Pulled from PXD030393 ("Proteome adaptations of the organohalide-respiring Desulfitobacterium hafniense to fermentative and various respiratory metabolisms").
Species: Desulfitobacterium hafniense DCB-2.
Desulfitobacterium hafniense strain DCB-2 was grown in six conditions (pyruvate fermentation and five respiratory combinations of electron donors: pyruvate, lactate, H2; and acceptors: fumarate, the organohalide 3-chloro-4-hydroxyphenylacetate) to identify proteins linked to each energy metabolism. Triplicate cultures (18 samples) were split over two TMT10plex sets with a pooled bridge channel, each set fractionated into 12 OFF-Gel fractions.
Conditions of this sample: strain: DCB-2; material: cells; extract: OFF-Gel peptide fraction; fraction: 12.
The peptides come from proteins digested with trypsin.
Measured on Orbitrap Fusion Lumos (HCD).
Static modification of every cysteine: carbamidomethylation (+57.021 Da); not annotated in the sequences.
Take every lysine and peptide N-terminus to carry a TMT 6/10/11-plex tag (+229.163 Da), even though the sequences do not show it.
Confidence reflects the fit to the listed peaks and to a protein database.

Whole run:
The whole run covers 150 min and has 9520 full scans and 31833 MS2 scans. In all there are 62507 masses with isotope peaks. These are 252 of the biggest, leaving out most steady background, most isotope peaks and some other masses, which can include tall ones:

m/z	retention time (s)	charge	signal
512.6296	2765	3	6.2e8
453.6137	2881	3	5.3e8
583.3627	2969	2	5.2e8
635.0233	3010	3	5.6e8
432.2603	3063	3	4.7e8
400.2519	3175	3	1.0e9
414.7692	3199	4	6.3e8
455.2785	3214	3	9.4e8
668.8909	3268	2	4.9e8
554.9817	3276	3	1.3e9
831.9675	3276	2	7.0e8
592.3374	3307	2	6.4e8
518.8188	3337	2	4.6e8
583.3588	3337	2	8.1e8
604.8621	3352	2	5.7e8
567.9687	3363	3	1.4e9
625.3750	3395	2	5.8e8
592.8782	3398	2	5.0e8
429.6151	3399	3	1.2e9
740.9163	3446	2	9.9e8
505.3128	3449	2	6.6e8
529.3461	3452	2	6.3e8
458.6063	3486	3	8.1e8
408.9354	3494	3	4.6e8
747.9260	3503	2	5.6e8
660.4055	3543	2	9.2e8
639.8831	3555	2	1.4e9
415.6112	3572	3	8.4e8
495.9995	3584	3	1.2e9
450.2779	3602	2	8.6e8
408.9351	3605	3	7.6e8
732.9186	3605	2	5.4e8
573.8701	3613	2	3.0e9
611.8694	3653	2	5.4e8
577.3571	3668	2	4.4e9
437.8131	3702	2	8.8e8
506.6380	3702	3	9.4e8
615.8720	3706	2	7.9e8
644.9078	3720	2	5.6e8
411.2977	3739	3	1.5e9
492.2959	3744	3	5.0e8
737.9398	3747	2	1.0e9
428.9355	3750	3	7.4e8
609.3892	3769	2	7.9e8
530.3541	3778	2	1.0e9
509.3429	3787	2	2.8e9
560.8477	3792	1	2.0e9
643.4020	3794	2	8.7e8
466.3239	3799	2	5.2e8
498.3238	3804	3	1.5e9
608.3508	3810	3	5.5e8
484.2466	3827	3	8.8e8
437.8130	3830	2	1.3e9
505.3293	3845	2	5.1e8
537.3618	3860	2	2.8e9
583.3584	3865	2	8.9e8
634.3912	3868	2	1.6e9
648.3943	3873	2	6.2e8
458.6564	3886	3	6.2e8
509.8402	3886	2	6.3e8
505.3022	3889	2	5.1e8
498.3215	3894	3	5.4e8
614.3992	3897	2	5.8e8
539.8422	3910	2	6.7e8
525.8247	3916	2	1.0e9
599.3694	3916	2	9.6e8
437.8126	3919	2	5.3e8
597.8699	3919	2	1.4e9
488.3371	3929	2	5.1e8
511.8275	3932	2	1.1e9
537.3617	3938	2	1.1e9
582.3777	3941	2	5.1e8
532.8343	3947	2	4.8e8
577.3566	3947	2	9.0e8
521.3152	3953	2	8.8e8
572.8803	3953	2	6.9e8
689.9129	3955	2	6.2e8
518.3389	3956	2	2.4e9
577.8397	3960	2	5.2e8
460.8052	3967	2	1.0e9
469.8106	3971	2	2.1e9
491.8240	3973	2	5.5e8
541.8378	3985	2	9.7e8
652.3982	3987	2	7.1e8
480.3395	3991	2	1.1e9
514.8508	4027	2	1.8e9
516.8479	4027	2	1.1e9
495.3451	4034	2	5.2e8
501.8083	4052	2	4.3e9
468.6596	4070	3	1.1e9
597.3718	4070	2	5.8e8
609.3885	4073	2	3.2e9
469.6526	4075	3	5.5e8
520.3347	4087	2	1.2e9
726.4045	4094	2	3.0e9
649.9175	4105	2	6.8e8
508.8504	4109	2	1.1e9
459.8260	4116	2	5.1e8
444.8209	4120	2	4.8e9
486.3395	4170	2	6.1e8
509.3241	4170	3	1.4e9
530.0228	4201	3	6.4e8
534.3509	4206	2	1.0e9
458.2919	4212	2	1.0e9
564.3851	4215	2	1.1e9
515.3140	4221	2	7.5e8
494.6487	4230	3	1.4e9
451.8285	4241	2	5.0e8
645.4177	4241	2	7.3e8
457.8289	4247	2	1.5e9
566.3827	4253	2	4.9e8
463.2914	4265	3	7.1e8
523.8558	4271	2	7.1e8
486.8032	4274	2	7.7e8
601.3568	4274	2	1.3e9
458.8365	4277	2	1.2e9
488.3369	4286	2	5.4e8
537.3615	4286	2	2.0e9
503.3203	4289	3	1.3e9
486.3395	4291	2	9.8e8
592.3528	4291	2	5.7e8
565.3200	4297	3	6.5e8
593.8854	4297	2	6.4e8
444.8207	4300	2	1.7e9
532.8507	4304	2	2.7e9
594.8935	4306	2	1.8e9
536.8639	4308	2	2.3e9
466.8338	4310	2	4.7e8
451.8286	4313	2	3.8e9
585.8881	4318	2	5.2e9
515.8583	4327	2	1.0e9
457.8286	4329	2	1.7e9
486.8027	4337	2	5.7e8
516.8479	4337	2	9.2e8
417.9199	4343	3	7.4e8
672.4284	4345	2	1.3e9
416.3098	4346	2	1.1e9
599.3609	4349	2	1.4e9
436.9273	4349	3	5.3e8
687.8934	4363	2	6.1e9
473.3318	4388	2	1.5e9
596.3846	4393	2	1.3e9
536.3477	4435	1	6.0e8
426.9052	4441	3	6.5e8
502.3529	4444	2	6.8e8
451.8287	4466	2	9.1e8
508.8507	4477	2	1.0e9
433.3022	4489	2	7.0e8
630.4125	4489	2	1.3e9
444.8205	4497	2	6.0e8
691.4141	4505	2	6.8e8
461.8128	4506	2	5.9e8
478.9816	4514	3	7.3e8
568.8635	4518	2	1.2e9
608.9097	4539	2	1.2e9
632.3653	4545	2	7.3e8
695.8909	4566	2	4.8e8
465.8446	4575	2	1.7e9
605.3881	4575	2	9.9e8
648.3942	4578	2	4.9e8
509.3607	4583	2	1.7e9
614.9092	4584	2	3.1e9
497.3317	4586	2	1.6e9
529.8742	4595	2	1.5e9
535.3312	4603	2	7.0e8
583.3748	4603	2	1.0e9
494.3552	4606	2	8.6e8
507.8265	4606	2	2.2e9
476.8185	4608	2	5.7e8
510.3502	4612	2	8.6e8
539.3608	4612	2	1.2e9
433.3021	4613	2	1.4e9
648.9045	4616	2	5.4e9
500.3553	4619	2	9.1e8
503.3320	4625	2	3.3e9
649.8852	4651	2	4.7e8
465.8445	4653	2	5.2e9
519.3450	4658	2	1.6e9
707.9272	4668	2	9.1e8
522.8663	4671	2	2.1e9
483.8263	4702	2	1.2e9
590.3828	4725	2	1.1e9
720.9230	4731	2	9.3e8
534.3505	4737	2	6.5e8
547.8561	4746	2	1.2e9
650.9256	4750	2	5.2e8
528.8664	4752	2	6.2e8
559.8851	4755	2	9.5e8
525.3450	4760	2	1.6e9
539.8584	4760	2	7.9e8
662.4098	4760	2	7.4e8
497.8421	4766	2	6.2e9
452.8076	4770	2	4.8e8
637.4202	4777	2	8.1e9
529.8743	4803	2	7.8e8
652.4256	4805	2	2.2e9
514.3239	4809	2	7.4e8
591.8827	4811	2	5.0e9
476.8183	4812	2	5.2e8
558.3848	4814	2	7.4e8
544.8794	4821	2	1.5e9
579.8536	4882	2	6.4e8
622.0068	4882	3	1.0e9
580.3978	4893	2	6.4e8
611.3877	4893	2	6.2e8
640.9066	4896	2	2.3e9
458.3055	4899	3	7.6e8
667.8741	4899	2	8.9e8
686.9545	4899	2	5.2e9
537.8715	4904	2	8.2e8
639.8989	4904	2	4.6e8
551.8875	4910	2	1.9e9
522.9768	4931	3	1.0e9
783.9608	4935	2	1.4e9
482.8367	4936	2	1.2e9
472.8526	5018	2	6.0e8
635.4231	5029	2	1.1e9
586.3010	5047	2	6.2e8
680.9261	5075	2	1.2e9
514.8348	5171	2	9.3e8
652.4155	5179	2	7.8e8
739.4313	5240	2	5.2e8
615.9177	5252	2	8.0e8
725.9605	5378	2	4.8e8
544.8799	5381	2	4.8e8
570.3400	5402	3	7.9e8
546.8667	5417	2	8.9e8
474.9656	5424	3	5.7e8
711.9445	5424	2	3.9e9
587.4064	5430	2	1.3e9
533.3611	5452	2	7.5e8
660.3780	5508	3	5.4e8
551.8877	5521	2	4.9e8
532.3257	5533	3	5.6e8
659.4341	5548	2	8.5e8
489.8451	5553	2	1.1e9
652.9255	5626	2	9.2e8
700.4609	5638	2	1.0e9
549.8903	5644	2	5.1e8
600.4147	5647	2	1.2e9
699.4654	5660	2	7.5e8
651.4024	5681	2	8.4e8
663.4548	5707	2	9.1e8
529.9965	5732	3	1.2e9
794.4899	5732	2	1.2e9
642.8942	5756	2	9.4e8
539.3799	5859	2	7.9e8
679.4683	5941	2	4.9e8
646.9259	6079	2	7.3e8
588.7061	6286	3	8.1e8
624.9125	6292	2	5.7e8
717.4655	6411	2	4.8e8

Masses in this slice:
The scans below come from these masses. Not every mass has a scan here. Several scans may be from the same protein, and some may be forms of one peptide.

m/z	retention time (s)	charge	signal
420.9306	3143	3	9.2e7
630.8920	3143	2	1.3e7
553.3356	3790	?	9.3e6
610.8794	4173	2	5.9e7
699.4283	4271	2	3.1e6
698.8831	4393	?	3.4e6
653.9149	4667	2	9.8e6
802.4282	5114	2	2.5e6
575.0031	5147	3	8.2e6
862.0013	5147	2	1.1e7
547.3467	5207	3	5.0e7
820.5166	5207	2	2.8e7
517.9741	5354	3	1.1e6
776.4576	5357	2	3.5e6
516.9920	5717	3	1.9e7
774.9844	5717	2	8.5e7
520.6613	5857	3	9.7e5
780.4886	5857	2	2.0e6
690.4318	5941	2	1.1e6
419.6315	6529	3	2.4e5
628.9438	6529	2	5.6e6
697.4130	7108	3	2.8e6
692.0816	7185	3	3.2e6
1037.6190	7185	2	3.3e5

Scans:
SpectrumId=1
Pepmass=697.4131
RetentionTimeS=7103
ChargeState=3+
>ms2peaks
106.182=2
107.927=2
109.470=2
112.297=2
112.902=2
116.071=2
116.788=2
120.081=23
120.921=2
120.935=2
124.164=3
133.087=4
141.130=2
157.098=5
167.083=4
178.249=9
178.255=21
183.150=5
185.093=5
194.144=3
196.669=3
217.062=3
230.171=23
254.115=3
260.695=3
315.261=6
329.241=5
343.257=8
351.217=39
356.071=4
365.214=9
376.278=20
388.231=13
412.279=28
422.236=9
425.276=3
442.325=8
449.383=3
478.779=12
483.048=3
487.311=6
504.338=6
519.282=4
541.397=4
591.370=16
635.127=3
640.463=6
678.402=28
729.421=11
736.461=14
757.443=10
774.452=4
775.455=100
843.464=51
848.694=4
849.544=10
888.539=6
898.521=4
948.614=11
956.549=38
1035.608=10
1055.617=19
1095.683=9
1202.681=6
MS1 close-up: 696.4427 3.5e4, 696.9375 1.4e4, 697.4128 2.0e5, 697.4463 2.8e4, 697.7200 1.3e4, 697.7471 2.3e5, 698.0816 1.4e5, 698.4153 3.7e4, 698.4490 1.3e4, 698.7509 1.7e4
Top hit: LCP[Oxidation]INLVFLPSSQK
Confidence: 70%
Other candidates: another sequence or form - 30%
Peak annotations:
376.278 → y1
504.338 → y2
591.370 → y3
678.402 → y4
775.455 → y5
388.231 → y5++
888.539 → y6
1035.608 → y7
343.257 → b1
729.421 → b4
843.464 → b5
956.549 → b6
1055.617 → b7
1202.681 → b8
487.311 → y2-NH3
757.443 → y5-H2O
315.261 → a1
157.098 → internal-PS-CO
167.083 → internal-PS-H2O
185.093 → internal-PS
120.081 → immonium F
230.171 → tag ion

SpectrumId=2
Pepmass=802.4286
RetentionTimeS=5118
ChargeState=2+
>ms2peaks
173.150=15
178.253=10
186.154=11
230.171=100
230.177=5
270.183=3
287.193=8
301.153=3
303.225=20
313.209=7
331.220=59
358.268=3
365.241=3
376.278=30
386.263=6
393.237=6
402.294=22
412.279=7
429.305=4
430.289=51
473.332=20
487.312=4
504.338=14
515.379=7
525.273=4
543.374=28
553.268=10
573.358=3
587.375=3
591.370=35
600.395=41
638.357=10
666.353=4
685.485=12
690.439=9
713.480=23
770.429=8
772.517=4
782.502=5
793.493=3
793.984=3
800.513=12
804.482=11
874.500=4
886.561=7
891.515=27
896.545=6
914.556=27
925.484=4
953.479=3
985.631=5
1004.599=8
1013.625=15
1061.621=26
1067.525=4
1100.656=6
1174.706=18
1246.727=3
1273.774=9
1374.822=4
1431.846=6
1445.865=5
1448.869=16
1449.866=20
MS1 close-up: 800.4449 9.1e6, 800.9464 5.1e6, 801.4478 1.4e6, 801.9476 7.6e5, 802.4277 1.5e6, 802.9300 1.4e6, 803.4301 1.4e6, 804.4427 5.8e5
Top hit: YCIM[Oxidation]GFNPK
Confidence: 70%
Other candidates: another sequence or form - 30%
Peak annotations:
376.278 → y1
473.332 → y2
587.375 → y3
393.237 → b1
553.268 → b2
666.353 → b3
358.268 → y1-H2O
874.500 → y6-CH4SO
953.479 → b6-CH4SO
1067.525 → b7-CH4SO
365.241 → a1
525.273 → a2
638.357 → a3
770.429 → precursor-CH4SO++
230.171 → tag ion
Looks chimeric with: TVLGLSNVSQK (2+), giving b2 430.289, y2 504.338, b3 543.374, y3 591.370, b4 600.395, y4 690.439, b5 713.480, b6 800.513, y5 804.482, y6 891.515, b7 914.556, y7 1004.599, b8 1013.625, y8 1061.621, b9 1100.656, y9 1174.706, y10 1273.774

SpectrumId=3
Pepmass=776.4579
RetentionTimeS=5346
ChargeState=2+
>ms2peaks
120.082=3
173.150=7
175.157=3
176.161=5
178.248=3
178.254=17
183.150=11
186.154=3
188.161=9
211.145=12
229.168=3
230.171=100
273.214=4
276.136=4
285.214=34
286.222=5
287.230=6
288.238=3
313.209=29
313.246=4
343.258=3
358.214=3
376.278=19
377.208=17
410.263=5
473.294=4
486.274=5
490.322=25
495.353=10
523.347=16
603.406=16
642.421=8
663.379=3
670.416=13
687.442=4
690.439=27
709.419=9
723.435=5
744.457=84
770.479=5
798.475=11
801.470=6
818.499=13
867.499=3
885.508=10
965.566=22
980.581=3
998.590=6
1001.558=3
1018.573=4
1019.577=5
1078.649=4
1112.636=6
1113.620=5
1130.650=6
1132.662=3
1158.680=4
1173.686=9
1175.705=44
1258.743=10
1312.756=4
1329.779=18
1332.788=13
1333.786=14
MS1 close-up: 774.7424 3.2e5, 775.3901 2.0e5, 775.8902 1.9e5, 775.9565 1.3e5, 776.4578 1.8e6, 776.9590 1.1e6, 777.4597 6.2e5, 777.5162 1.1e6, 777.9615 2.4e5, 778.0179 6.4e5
Top hit: M[Oxidation]PLFQSLNK
Confidence: 99%
Other candidates: none
Peak annotations:
376.278 → y1
490.322 → y2
603.406 → y3
690.439 → y4
818.499 → y5
965.566 → y6
1078.649 → y7
1175.705 → y8
377.208 → b1
473.294 → y2-NH3
801.470 → y5-NH3
1158.680 → y8-NH3
410.263 → b2-CH4SO
523.347 → b3-CH4SO
670.416 → b4-CH4SO
798.475 → b5-CH4SO
885.508 → b6-CH4SO
998.590 → b7-CH4SO
1112.636 → b8-CH4SO
744.457 → precursor-CH4SO++
358.214 → internal-PLF
486.274 → internal-PLFQ
120.082 → immonium F
230.171 → tag ion

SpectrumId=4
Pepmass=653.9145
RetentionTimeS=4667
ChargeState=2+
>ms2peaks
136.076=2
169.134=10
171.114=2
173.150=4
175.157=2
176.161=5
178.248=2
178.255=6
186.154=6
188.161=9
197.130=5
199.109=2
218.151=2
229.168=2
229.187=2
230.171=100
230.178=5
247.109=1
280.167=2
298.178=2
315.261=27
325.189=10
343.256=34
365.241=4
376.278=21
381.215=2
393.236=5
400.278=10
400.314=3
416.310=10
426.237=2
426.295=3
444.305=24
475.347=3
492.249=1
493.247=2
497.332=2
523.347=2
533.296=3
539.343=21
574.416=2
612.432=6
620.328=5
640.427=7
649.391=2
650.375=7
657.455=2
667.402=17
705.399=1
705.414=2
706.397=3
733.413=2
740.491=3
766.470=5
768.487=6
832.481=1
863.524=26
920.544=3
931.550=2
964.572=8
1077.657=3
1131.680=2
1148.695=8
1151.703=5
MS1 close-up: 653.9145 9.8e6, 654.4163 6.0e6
Top hit: LTPVQYK
Confidence: 99%
Other candidates: none
Peak annotations:
376.278 → y1
539.343 → y2
667.402 → y3
766.470 → y4
863.524 → y5
964.572 → y6
343.256 → b1
444.305 → b2
640.427 → b4
768.487 → b5
931.550 → b6
649.391 → y3-H2O
650.375 → y3-NH3
426.295 → b2-H2O
523.347 → b3-H2O
315.261 → a1
416.310 → a2
612.432 → a4
740.491 → a5
169.134 → internal-PV-CO
171.114 → internal-TP-CO
197.130 → internal-PV
199.109 → internal-TP
280.167 → internal-TPV-H2O
298.178 → internal-TPV
325.189 → internal-PVQ
426.237 → internal-TPVQ
136.076 → immonium Y
230.171 → tag ion

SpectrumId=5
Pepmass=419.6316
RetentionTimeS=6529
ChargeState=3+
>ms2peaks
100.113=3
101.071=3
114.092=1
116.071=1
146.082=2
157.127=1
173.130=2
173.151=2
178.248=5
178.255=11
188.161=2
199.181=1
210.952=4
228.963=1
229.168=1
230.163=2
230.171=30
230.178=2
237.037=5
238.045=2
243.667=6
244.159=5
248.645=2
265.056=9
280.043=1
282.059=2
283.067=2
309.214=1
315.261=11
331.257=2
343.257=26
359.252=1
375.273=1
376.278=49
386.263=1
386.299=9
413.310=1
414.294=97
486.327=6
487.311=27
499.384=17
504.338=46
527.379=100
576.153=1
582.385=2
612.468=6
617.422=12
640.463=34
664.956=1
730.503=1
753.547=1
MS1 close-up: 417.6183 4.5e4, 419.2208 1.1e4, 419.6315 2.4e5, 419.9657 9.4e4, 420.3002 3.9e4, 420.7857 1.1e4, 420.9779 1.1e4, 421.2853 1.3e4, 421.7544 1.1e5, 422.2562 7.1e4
Top hit: LALLLQK
Confidence: 99%
Other candidates: none
Peak annotations:
376.278 → y1
504.338 → y2
617.422 → y3
309.214 → y3++
730.503 → y4
343.257 → b1
414.294 → b2
527.379 → b3
640.463 → b4
753.547 → b5
359.252 → y1-NH3
486.327 → y2-H2O
487.311 → y2-NH3
244.159 → y2-NH3++
315.261 → a1
386.299 → a2
499.384 → a3
612.468 → a4
101.071 → immonium Q
230.171 → tag ion

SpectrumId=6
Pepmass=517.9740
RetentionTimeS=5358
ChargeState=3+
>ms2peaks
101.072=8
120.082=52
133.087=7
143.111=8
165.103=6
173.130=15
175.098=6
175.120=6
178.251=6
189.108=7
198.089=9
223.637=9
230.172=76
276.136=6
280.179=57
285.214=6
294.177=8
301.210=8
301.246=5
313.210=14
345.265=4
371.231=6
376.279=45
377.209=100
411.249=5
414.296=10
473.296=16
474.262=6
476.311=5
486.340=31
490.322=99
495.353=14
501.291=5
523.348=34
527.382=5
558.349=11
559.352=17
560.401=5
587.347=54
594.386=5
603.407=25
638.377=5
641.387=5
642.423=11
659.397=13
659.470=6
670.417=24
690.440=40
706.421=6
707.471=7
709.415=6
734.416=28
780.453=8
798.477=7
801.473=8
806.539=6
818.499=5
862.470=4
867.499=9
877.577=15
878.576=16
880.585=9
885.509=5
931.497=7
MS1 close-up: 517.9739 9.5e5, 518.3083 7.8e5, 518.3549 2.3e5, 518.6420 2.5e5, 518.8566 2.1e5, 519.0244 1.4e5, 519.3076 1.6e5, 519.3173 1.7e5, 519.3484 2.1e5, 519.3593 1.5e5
The same neutral mass as scan 3, at another charge and at about the same time. The peaks in common include scan 3's b1, y1, y2, y3, y4 and y5.
Top hit: M[Oxidation]PLFQSLNK
Confidence: 99%
Other candidates: none
Peak annotations:
376.279 → y1
490.322 → y2
603.407 → y3
690.440 → y4
818.499 → y5
377.209 → b1
474.262 → b2
587.347 → b3
734.416 → b4
862.470 → b5
473.296 → y2-NH3
801.473 → y5-NH3
523.348 → b3-CH4SO
670.417 → b4-CH4SO
798.477 → b5-CH4SO
885.509 → b6-CH4SO
931.497 → b6-H2O
559.352 → a3
706.421 → a4
276.136 → internal-FQ
101.072 → immonium Q
120.082 → immonium F
230.172 → tag ion

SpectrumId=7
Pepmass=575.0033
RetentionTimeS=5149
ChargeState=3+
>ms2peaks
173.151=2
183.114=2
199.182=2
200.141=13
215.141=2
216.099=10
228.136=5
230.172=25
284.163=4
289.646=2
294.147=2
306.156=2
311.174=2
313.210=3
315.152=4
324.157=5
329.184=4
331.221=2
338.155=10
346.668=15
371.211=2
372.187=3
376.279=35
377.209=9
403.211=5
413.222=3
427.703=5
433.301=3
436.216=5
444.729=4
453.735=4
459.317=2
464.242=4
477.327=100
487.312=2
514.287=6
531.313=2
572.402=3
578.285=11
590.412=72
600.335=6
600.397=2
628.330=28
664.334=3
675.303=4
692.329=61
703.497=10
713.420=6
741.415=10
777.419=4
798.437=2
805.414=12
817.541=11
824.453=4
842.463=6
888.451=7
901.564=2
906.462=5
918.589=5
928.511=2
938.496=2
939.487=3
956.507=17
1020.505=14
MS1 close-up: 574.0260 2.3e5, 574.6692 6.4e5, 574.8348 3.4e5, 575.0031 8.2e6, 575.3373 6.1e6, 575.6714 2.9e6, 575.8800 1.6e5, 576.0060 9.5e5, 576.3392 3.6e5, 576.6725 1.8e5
Top hit: M[Oxidation]SNNLTNIITK
Confidence: 99%
Other candidates: none
Peak annotations:
376.279 → y1
477.327 → y2
590.412 → y3
703.497 → y4
817.541 → y5
918.589 → y6
377.209 → b1
464.242 → b2
578.285 → b3
692.329 → b4
805.414 → b5
906.462 → b6
1020.505 → b7
459.317 → y2-H2O
572.402 → y3-H2O
901.564 → y6-NH3
514.287 → b3-CH4SO
628.330 → b4-CH4SO
675.303 → b4-NH3
741.415 → b5-CH4SO
842.463 → b6-CH4SO
888.451 → b6-H2O
956.507 → b7-CH4SO
664.334 → a4
777.419 → a5
200.141 → internal-NL-CO
215.141 → internal-LT
216.099 → internal-TN
228.136 → internal-NL
311.174 → internal-NLT-H2O
329.184 → internal-NLT
230.172 → tag ion

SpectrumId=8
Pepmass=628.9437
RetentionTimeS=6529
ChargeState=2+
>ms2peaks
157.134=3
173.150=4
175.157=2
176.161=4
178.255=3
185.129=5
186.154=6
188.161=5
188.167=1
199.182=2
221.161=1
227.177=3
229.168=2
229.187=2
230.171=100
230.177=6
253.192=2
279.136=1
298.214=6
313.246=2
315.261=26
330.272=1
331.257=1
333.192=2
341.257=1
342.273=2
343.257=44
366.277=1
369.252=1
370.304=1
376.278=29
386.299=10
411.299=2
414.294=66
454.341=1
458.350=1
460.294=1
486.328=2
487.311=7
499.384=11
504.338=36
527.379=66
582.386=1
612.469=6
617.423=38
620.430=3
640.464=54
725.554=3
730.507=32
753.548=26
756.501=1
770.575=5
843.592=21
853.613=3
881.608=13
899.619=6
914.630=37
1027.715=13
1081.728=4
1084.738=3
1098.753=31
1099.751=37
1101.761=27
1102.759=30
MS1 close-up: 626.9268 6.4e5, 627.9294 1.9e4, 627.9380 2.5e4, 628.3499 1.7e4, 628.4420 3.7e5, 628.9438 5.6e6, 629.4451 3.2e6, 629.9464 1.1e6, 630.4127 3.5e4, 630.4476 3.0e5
Same neutral mass as scan 5, in a different charge state and at about the same time. Shared peaks include that scan's b2, b3, b4, b5, y1, y2, y3 and y4.
Top hit: LALLLQK
Confidence: 99%
Other candidates: none
Peak annotations:
376.278 → y1
504.338 → y2
617.423 → y3
730.507 → y4
843.592 → y5
914.630 → y6
343.257 → b1
414.294 → b2
527.379 → b3
640.464 → b4
753.548 → b5
881.608 → b6
486.328 → y2-H2O
487.311 → y2-NH3
315.261 → a1
386.299 → a2
499.384 → a3
612.469 → a4
725.554 → a5
853.613 → a6
620.430 → precursor-NH3++
157.134 → internal-AL-CO
185.129 → internal-AL
199.182 → internal-LL-CO
227.177 → internal-LL
298.214 → internal-ALL
411.299 → internal-ALLL
230.171 → tag ion

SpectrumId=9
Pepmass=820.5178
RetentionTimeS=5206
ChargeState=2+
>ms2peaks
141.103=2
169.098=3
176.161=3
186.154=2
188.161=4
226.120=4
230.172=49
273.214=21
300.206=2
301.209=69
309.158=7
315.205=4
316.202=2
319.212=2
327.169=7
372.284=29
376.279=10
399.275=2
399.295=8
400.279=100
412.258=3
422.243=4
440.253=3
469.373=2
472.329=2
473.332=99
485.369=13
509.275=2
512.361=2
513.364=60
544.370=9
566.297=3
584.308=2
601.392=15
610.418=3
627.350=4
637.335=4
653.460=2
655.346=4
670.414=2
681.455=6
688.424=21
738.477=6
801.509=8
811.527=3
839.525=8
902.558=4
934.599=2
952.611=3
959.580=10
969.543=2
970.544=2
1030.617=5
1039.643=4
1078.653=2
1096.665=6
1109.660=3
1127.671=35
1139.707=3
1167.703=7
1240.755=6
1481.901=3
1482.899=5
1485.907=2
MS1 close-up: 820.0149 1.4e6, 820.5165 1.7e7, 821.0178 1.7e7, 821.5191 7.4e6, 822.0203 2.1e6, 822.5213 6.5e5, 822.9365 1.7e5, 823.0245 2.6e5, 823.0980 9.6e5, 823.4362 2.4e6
Top hit: AVLPAGTLSGAPK
Confidence: 99%
Other candidates: none
Peak annotations:
376.279 → y1
473.332 → y2
544.370 → y3
601.392 → y4
688.424 → y5
801.509 → y6
902.558 → y7
959.580 → y8
1030.617 → y9
1127.671 → y10
1240.755 → y11
670.414 → y12++
301.209 → b1
400.279 → b2
513.364 → b3
610.418 → b4
681.455 → b5
738.477 → b6
839.525 → b7
952.611 → b8
1039.643 → b9
1096.665 → b10
1167.703 → b11
1109.660 → y10-H2O
934.599 → b8-H2O
1078.653 → b10-H2O
273.214 → a1
372.284 → a2
485.369 → a3
653.460 → a5
811.527 → a7
1139.707 → a11
141.103 → internal-PA-CO
169.098 → internal-PA
226.120 → internal-PAG
327.169 → internal-PAGT
440.253 → internal-PAGTL
230.172 → tag ion

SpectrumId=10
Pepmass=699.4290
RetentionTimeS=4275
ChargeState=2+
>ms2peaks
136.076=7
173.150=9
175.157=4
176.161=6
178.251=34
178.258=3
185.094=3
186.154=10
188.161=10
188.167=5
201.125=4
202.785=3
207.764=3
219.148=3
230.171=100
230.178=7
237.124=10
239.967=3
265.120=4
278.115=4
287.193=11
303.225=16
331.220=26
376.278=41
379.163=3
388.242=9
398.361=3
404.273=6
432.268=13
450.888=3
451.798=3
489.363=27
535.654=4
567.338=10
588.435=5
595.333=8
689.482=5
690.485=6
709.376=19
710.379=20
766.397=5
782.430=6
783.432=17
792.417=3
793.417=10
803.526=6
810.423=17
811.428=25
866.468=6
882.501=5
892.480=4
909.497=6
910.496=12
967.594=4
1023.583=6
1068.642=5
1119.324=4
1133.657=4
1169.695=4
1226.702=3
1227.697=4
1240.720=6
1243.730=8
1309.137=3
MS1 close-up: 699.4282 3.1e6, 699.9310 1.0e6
Top hit: TTYNTVIK
Confidence: 99%
Other candidates: none
Peak annotations:
376.278 → y1
489.363 → y2
588.435 → y3
689.482 → y4
803.526 → y5
331.220 → b1
432.268 → b2
595.333 → b3
709.376 → b4
810.423 → b5
909.497 → b6
792.417 → b5-H2O
303.225 → a1
404.273 → a2
567.338 → a3
782.430 → a5
379.163 → internal-TYN
136.076 → immonium Y
230.171 → tag ion

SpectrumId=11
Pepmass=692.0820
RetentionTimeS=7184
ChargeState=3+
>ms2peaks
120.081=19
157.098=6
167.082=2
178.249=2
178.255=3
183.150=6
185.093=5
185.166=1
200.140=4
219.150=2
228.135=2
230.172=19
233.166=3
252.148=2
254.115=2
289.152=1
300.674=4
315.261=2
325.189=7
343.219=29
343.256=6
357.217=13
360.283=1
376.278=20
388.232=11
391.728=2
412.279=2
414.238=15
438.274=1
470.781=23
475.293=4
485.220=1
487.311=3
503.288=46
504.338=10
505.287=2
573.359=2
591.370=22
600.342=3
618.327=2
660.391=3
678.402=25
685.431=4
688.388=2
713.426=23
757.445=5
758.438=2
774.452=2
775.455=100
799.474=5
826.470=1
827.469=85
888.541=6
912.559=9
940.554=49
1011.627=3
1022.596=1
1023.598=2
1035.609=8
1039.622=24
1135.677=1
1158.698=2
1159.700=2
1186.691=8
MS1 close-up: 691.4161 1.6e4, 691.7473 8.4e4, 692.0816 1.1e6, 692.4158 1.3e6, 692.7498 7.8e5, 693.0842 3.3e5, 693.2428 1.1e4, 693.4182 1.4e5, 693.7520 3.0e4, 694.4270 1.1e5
Top hit: LCPINLVFLPSSQK
Confidence: 99%
Other candidates: none
Peak annotations:
376.278 → y1
504.338 → y2
591.370 → y3
678.402 → y4
775.455 → y5
388.232 → y5++
888.541 → y6
1035.609 → y7
343.256 → b1
503.288 → b2
600.342 → b3
713.426 → b4
827.469 → b5
940.554 → b6
1039.622 → b7
1186.691 → b8
487.311 → y2-NH3
573.359 → y3-H2O
660.391 → y4-H2O
757.445 → y5-H2O
1022.596 → b7-NH3
315.261 → a1
475.293 → a2
685.431 → a4
799.474 → a5
912.559 → a6
1011.627 → a7
1158.698 → a8
157.098 → internal-PS-CO
167.082 → internal-PS-H2O
185.093 → internal-PS
200.140 → internal-IN-CO
228.135 → internal-IN
325.189 → internal-PIN
438.274 → internal-PINL
485.220 → internal-CPIN
120.081 → immonium F
230.172 → tag ion
1023.598 → b7-NH3 isotope
1159.700 → a8 isotope

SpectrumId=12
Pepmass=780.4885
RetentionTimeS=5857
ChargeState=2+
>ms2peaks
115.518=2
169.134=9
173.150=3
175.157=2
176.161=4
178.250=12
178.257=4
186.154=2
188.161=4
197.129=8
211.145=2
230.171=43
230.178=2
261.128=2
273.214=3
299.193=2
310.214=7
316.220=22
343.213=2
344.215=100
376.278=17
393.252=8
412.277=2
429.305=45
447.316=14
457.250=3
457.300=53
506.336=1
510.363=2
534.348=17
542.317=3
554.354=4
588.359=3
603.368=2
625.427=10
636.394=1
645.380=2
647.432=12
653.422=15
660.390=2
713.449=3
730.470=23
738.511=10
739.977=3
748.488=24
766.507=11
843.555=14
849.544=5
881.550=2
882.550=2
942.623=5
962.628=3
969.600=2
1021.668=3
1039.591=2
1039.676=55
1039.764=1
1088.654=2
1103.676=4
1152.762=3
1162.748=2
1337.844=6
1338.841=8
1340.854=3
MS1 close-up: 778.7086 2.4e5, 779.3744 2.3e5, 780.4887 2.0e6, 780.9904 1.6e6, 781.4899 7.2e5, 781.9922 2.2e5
Top hit: NIPVIM[Oxidation]LSAK
Confidence: 99%
Other candidates: none
Peak annotations:
376.278 → y1
447.316 → y2
534.348 → y3
647.432 → y4
1103.676 → y8
344.215 → b1
457.300 → b2
554.354 → b3
653.422 → b4
766.507 → b5
730.470 → y5-CH4SO
843.555 → y6-CH4SO
942.623 → y7-CH4SO
1039.676 → y8-CH4SO
1152.762 → y9-CH4SO
636.394 → b4-NH3
849.544 → b6-CH4SO
962.628 → b7-CH4SO
316.220 → a1
429.305 → a2
625.427 → a4
738.511 → a5
748.488 → precursor-CH4SO++
169.134 → internal-PV-CO
197.129 → internal-PV
211.145 → internal-IP
261.128 → internal-IM[Oxidation]
310.214 → internal-IPV
457.250 → internal-PVIM[Oxidation]
230.171 → tag ion

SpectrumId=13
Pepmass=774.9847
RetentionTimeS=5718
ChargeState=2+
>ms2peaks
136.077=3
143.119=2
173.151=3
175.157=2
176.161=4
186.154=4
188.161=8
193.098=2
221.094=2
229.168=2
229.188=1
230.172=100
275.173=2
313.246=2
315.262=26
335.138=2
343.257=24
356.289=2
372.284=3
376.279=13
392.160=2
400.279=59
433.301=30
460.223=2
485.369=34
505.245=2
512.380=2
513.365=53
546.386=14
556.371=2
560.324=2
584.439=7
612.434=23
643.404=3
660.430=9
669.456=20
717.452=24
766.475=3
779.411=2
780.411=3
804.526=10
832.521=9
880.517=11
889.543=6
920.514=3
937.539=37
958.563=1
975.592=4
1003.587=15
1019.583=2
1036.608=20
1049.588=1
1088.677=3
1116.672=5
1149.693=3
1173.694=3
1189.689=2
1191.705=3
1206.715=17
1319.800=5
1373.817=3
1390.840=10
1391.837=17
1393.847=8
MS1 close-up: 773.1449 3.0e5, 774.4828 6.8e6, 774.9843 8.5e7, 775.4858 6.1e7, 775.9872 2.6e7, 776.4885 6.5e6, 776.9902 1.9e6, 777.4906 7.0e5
Top hit: IGIVGYGNLGK
Confidence: 99%
Other candidates: none
Peak annotations:
376.279 → y1
433.301 → y2
546.386 → y3
660.430 → y4
717.452 → y5
880.517 → y6
937.539 → y7
1036.608 → y8
1149.693 → y9
1206.715 → y10
343.257 → b1
400.279 → b2
513.365 → b3
612.434 → b4
669.456 → b5
832.521 → b6
889.543 → b7
1003.587 → b8
1116.672 → b9
1173.694 → b10
643.404 → y4-NH3
920.514 → y7-NH3
1019.583 → y8-NH3
1189.689 → y10-NH3
315.262 → a1
372.284 → a2
485.369 → a3
584.439 → a4
804.526 → a6
975.592 → a8
1088.677 → a9
766.475 → precursor-NH3++
193.098 → internal-GY-CO
221.094 → internal-GY
335.138 → internal-YGN
392.160 → internal-GYGN
136.077 → immonium Y
230.172 → tag ion

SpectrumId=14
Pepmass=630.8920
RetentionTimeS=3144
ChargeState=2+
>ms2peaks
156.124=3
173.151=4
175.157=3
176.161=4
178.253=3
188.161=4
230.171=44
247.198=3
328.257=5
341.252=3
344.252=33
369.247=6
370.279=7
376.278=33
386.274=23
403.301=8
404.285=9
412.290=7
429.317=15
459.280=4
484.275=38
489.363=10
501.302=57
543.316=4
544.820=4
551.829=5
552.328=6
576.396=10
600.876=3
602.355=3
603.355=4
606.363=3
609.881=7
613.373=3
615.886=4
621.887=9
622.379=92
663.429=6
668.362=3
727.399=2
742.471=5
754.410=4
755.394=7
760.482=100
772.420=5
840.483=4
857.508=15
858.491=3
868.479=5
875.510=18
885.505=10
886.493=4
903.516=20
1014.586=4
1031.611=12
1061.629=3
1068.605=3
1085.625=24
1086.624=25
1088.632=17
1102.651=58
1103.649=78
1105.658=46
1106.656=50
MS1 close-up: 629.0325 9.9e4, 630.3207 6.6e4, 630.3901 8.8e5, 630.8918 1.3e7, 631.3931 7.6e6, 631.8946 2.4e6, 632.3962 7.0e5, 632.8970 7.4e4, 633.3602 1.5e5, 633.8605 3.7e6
Top hit: RDPSSIK
Confidence: 99%
Other candidates: none
Peak annotations:
376.278 → y1
489.363 → y2
576.396 → y3
663.429 → y4
760.482 → y5
875.510 → y6
386.274 → b1
501.302 → b2
772.420 → b5
885.505 → b6
742.471 → y5-H2O
858.491 → y6-NH3
484.275 → b2-NH3
668.362 → b4-NH3
754.410 → b5-H2O
755.394 → b5-NH3
868.479 → b6-NH3
857.508 → a6
621.887 → precursor-H2O++
622.379 → precursor-NH3++
230.171 → tag ion

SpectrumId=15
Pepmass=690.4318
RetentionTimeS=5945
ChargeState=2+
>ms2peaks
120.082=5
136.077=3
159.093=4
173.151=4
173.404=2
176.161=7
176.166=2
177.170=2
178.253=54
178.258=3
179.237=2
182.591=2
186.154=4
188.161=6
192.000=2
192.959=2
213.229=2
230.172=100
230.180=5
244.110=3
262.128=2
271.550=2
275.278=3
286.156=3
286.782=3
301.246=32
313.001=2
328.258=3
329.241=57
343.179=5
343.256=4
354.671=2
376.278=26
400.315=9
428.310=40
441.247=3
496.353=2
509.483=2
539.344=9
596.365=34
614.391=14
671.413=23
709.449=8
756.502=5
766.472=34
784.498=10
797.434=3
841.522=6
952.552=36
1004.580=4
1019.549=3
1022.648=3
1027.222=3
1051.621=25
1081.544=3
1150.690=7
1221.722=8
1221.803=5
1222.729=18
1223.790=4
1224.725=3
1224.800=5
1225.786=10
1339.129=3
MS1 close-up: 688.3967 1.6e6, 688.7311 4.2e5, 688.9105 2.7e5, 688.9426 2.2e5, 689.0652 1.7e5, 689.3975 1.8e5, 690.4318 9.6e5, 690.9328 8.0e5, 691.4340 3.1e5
Top hit: VVWGIGYK
Confidence: 99%
Other candidates: none
Peak annotations:
376.278 → y1
539.344 → y2
596.365 → y3
709.449 → y4
766.472 → y5
952.552 → y6
1051.621 → y7
329.241 → b1
428.310 → b2
614.391 → b3
671.413 → b4
784.498 → b5
841.522 → b6
1004.580 → b7
301.246 → a1
400.315 → a2
756.502 → a5
244.110 → internal-WG
286.156 → internal-VW
343.179 → internal-VWG
136.077 → immonium Y
159.093 → immonium W
230.172 → tag ion

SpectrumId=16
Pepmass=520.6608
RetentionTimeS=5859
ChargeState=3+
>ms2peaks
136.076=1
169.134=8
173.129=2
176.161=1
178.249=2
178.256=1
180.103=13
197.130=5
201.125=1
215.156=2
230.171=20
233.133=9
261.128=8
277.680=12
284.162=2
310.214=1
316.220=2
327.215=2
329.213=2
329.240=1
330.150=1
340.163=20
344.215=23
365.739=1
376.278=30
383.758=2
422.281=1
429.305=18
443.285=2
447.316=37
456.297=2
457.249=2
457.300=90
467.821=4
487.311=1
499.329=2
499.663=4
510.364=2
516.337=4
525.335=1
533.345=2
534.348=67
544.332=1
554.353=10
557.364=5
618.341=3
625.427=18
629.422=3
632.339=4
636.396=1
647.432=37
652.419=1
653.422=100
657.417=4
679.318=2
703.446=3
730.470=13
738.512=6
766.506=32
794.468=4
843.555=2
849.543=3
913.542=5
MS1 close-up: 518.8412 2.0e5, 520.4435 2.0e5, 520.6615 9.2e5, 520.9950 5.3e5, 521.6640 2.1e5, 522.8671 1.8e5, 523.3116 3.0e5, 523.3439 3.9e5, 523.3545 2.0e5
Same neutral mass as scan 12, in a different charge state and at about the same time. Recurring here: that scan's b2, b3, b4, b5, y1, y2, y3 and y4.
Top hit: NIPVIM[Oxidation]LSAK
Confidence: 99%
Other candidates: none
Peak annotations:
376.278 → y1
447.316 → y2
534.348 → y3
647.432 → y4
794.468 → y5
344.215 → b1
457.300 → b2
554.353 → b3
653.422 → b4
766.506 → b5
913.542 → b6
516.337 → y3-H2O
629.422 → y4-H2O
730.470 → y5-CH4SO
843.555 → y6-CH4SO
636.396 → b4-NH3
849.543 → b6-CH4SO
316.220 → a1
429.305 → a2
625.427 → a4
738.512 → a5
499.329 → precursor-CH4SO+++
169.134 → internal-PV-CO
173.129 → internal-LS-CO
197.130 → internal-PV
201.125 → internal-LS
233.133 → internal-IM[Oxidation]-CO
261.128 → internal-IM[Oxidation]
310.214 → internal-IPV
457.249 → internal-PVIM[Oxidation]
230.171 → tag ion

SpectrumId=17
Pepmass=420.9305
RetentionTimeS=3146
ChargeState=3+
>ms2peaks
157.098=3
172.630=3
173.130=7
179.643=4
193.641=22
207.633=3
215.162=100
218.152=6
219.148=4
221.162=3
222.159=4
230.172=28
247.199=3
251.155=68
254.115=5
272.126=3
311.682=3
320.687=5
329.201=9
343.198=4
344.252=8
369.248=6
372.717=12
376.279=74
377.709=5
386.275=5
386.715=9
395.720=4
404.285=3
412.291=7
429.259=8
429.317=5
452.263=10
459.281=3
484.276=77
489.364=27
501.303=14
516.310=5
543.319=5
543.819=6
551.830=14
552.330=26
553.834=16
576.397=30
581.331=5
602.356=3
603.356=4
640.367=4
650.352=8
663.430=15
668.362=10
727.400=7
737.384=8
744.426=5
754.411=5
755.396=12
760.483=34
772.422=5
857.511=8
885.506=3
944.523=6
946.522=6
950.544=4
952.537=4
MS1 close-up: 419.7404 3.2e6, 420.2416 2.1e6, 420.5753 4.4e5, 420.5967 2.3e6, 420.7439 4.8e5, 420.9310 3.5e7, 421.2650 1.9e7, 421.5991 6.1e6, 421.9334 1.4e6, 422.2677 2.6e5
The same neutral mass as scan 14, in a different charge state and at about the same time. The peaks in common include scan 14's b2, b5, b6, y1, y2, y3, y4 and y5.
Top hit: RDPSSIK
Confidence: 99%
Other candidates: none
Peak annotations:
376.279 → y1
489.364 → y2
576.397 → y3
663.430 → y4
760.483 → y5
386.275 → b1
193.641 → b1++
501.303 → b2
251.155 → b2++
343.198 → b4++
772.422 → b5
386.715 → b5++
885.506 → b6
484.276 → b2-NH3
581.331 → b3-NH3
668.362 → b4-NH3
754.411 → b5-H2O
755.396 → b5-NH3
377.709 → b5-H2O++
744.426 → a5
857.511 → a6
254.115 → internal-PSS-H2O
272.126 → internal-PSS
230.172 → tag ion

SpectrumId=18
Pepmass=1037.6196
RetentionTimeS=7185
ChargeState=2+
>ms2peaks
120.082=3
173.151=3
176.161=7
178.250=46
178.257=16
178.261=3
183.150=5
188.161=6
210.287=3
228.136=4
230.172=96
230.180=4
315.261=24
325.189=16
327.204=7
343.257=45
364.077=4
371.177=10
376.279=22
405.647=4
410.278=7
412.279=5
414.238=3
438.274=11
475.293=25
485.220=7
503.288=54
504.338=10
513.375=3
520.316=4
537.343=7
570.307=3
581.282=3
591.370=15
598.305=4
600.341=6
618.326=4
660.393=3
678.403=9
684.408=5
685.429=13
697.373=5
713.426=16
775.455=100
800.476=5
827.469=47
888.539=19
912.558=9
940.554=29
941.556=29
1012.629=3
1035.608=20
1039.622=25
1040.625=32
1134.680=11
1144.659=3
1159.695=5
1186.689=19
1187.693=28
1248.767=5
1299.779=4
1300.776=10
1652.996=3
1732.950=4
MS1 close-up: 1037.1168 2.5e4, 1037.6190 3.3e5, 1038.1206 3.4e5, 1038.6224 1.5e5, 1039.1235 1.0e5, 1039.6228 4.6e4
The same neutral mass as scan 11, at another charge and at about the same time. Shared peaks include scan 11's b8, y1, y2, y3, y4, y5, y6 and y7.
Top hit: LCPINLVFLPSSQK
Confidence: 99%
Other candidates: none
Peak annotations:
376.279 → y1
504.338 → y2
591.370 → y3
678.403 → y4
775.455 → y5
888.539 → y6
1035.608 → y7
1134.680 → y8
343.257 → b1
503.288 → b2
600.341 → b3
713.426 → b4
827.469 → b5
940.554 → b6
1039.622 → b7
1186.689 → b8
1299.779 → b9
660.393 → y4-H2O
315.261 → a1
475.293 → a2
685.429 → a4
912.558 → a6
228.136 → internal-IN
325.189 → internal-PIN
327.204 → internal-NLV
371.177 → internal-CPI
438.274 → internal-PINL
485.220 → internal-CPIN
537.343 → internal-PINLV
684.408 → internal-PINLVF
120.082 → immonium F
230.172 → tag ion
941.556 → b6 isotope
1040.625 → b7 isotope

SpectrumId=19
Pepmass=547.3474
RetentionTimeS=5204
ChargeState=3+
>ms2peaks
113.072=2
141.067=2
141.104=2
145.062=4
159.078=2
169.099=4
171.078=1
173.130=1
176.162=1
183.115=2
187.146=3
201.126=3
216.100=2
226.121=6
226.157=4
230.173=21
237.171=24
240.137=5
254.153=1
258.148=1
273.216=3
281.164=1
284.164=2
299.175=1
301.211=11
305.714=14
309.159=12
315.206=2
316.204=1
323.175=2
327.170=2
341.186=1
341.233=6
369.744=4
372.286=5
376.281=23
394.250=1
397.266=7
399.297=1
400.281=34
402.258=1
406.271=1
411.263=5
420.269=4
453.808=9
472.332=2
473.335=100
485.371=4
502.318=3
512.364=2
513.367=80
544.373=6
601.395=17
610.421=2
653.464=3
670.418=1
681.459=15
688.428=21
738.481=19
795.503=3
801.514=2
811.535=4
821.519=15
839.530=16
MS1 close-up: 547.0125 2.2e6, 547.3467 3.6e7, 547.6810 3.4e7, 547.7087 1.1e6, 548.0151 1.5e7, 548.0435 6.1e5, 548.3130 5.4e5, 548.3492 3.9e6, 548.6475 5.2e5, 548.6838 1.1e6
Same neutral mass as scan 9, in a different charge state and at about the same time. Shared peaks include that scan's b7, y1, y2, y3, y4, y5, y6 and y12++.
Top hit: AVLPAGTLSGAPK
Confidence: 99%
Other candidates: none
Peak annotations:
376.281 → y1
473.335 → y2
237.171 → y2++
544.373 → y3
601.395 → y4
688.428 → y5
801.514 → y6
670.418 → y12++
301.211 → b1
400.281 → b2
513.367 → b3
610.421 → b4
681.459 → b5
738.481 → b6
839.530 → b7
821.519 → b7-H2O
273.216 → a1
372.286 → a2
485.371 → a3
653.464 → a5
811.535 → a7
141.067 → internal-GT-H2O
141.104 → internal-PA-CO
145.062 → internal-SG
159.078 → internal-GT
169.099 → internal-PA
173.130 → internal-LS-CO
183.115 → internal-LS-H2O
201.126 → internal-LS
216.100 → internal-SGA
226.121 → internal-PAG
240.137 → internal-LSG-H2O
258.148 → internal-LSG
327.170 → internal-PAGT
230.173 → tag ion

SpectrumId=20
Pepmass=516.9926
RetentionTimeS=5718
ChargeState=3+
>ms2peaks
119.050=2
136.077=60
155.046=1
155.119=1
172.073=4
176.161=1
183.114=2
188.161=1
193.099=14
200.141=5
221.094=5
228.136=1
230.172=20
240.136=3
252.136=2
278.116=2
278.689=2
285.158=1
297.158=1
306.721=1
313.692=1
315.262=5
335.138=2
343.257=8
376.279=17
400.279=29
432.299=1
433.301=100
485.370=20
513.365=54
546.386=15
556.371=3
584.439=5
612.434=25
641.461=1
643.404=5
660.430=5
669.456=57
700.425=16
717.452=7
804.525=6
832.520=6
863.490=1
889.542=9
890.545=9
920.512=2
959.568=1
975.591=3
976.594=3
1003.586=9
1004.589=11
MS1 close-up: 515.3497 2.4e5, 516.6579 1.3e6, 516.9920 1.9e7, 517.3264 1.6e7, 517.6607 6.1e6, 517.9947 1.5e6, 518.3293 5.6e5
The same neutral mass as scan 13, at another charge and at about the same time. Shared peaks include scan 13's b6, b7, b8, y1, y2, y3, y4 and y5.
Top hit: IGIVGYGNLGK
Confidence: 99%
Other candidates: none
Peak annotations:
376.279 → y1
433.301 → y2
546.386 → y3
660.430 → y4
717.452 → y5
343.257 → b1
400.279 → b2
513.365 → b3
612.434 → b4
669.456 → b5
832.520 → b6
889.542 → b7
1003.586 → b8
643.404 → y4-NH3
700.425 → y5-NH3
863.490 → y6-NH3
920.512 → y7-NH3
315.262 → a1
485.370 → a3
584.439 → a4
641.461 → a5
804.525 → a6
975.591 → a8
172.073 → internal-GN
193.099 → internal-GY-CO
200.141 → internal-NL-CO
221.094 → internal-GY
228.136 → internal-NL
278.116 → internal-GYG
285.158 → internal-GNL
335.138 → internal-YGN
136.077 → immonium Y
230.172 → tag ion
890.545 → b7 isotope
976.594 → a8 isotope
1004.589 → b8 isotope

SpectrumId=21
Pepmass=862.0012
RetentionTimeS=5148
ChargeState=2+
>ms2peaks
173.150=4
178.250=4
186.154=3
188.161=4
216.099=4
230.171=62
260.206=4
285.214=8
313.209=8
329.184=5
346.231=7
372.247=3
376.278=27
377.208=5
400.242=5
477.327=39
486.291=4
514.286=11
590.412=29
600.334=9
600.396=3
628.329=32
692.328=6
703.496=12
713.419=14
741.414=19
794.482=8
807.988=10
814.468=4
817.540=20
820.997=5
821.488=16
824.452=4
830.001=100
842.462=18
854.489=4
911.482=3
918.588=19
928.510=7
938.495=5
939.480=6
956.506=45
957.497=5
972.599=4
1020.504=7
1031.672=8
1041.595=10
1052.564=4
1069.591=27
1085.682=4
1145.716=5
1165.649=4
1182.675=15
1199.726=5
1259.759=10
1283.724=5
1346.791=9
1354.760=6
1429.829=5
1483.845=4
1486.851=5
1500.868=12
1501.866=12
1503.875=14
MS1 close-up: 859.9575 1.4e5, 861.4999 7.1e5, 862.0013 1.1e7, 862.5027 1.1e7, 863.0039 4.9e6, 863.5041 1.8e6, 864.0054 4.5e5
Same neutral mass as scan 7, in a different charge state and at about the same time. Shared peaks include scan 7's b4, b7, y1, y2, y3, y4, y5 and y6.
Top hit: M[Oxidation]SNNLTNIITK
Confidence: 99%
Other candidates: none
Peak annotations:
376.278 → y1
477.327 → y2
590.412 → y3
703.496 → y4
817.540 → y5
918.588 → y6
1031.672 → y7
1145.716 → y8
1259.759 → y9
1346.791 → y10
377.208 → b1
692.328 → b4
1020.504 → b7
400.242 → b2-CH4SO
514.286 → b3-CH4SO
628.329 → b4-CH4SO
741.414 → b5-CH4SO
842.462 → b6-CH4SO
956.506 → b7-CH4SO
1069.591 → b8-CH4SO
1182.675 → b9-CH4SO
1283.724 → b10-CH4SO
830.001 → precursor-CH4SO++
329.184 → internal-NLT
230.171 → tag ion

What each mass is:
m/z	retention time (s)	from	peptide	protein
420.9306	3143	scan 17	RDPSSIK	Meso-diaminopimelate D-dehydrogenase (B8FZH2)
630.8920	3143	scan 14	RDPSSIK	Meso-diaminopimelate D-dehydrogenase (B8FZH2)
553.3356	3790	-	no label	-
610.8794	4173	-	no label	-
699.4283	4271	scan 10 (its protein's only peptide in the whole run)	TTYNTVIK	Uncharacterized protein (B8FZ59) (rests on one peptide)
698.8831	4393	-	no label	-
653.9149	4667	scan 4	LTPVQYK	Stage 0 sporulation protein A homolog (B8FYP0)
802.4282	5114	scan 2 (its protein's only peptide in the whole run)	YCIM[Oxidation]GFNPK (uncertain)	ATPase (B8G0D2), if the peptide is right (rests on one peptide)
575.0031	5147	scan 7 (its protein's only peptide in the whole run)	M[Oxidation]SNNLTNIITK	Accessory gene regulator B (B8FY91) (rests on one peptide)
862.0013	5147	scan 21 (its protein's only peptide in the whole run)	M[Oxidation]SNNLTNIITK	Accessory gene regulator B (B8FY91) (rests on one peptide)
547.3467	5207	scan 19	AVLPAGTLSGAPK	Anthranilate synthase (B8FVH8)
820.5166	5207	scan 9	AVLPAGTLSGAPK	Anthranilate synthase (B8FVH8)
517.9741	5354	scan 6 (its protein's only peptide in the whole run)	M[Oxidation]PLFQSLNK	Methyltransferase FkbM family (B8FTU0) (rests on one peptide)
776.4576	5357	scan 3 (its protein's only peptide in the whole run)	M[Oxidation]PLFQSLNK	Methyltransferase FkbM family (B8FTU0) (rests on one peptide)
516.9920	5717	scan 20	IGIVGYGNLGK	Meso-diaminopimelate D-dehydrogenase (B8FZH2)
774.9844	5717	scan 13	IGIVGYGNLGK	Meso-diaminopimelate D-dehydrogenase (B8FZH2)
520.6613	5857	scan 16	NIPVIM[Oxidation]LSAK	Stage 0 sporulation protein A homolog (B8FYP0)
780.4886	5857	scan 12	NIPVIM[Oxidation]LSAK	Stage 0 sporulation protein A homolog (B8FYP0)
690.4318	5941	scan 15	VVWGIGYK	Stage 0 sporulation protein A homolog (B8FYP0)
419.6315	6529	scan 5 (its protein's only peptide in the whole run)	LALLLQK	Diguanylate cyclase (B8FQ24) (rests on one peptide)
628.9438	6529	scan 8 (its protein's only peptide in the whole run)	LALLLQK	Diguanylate cyclase (B8FQ24) (rests on one peptide)
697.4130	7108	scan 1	LCP[Oxidation]INLVFLPSSQK (uncertain)	Anthranilate synthase (B8FVH8), if the peptide is right
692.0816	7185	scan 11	LCPINLVFLPSSQK	Anthranilate synthase (B8FVH8)
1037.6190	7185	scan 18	LCPINLVFLPSSQK	Anthranilate synthase (B8FVH8)

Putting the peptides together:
- Scans 4, 12, 15 and 16: 3 peptides of Stage 0 sporulation protein A homolog (Dhaf_2940, B8FYP0). These scans cover residues 71-80, 154-160 and 217-224 of its 228 residues.
- Scans 9, 11, 18 and 19: 2 peptides of Anthranilate synthase (Dhaf_4375, B8FVH8). These scans cover residues 121-134 and 383-395 of its 477 residues. Scan 1 may belong here too.
- Scans 13, 14, 17 and 20: 2 peptides of Meso-diaminopimelate D-dehydrogenase (Dhaf_0187, B8FZH2). These scans cover residues 6-16 and 37-43 of its 329 residues.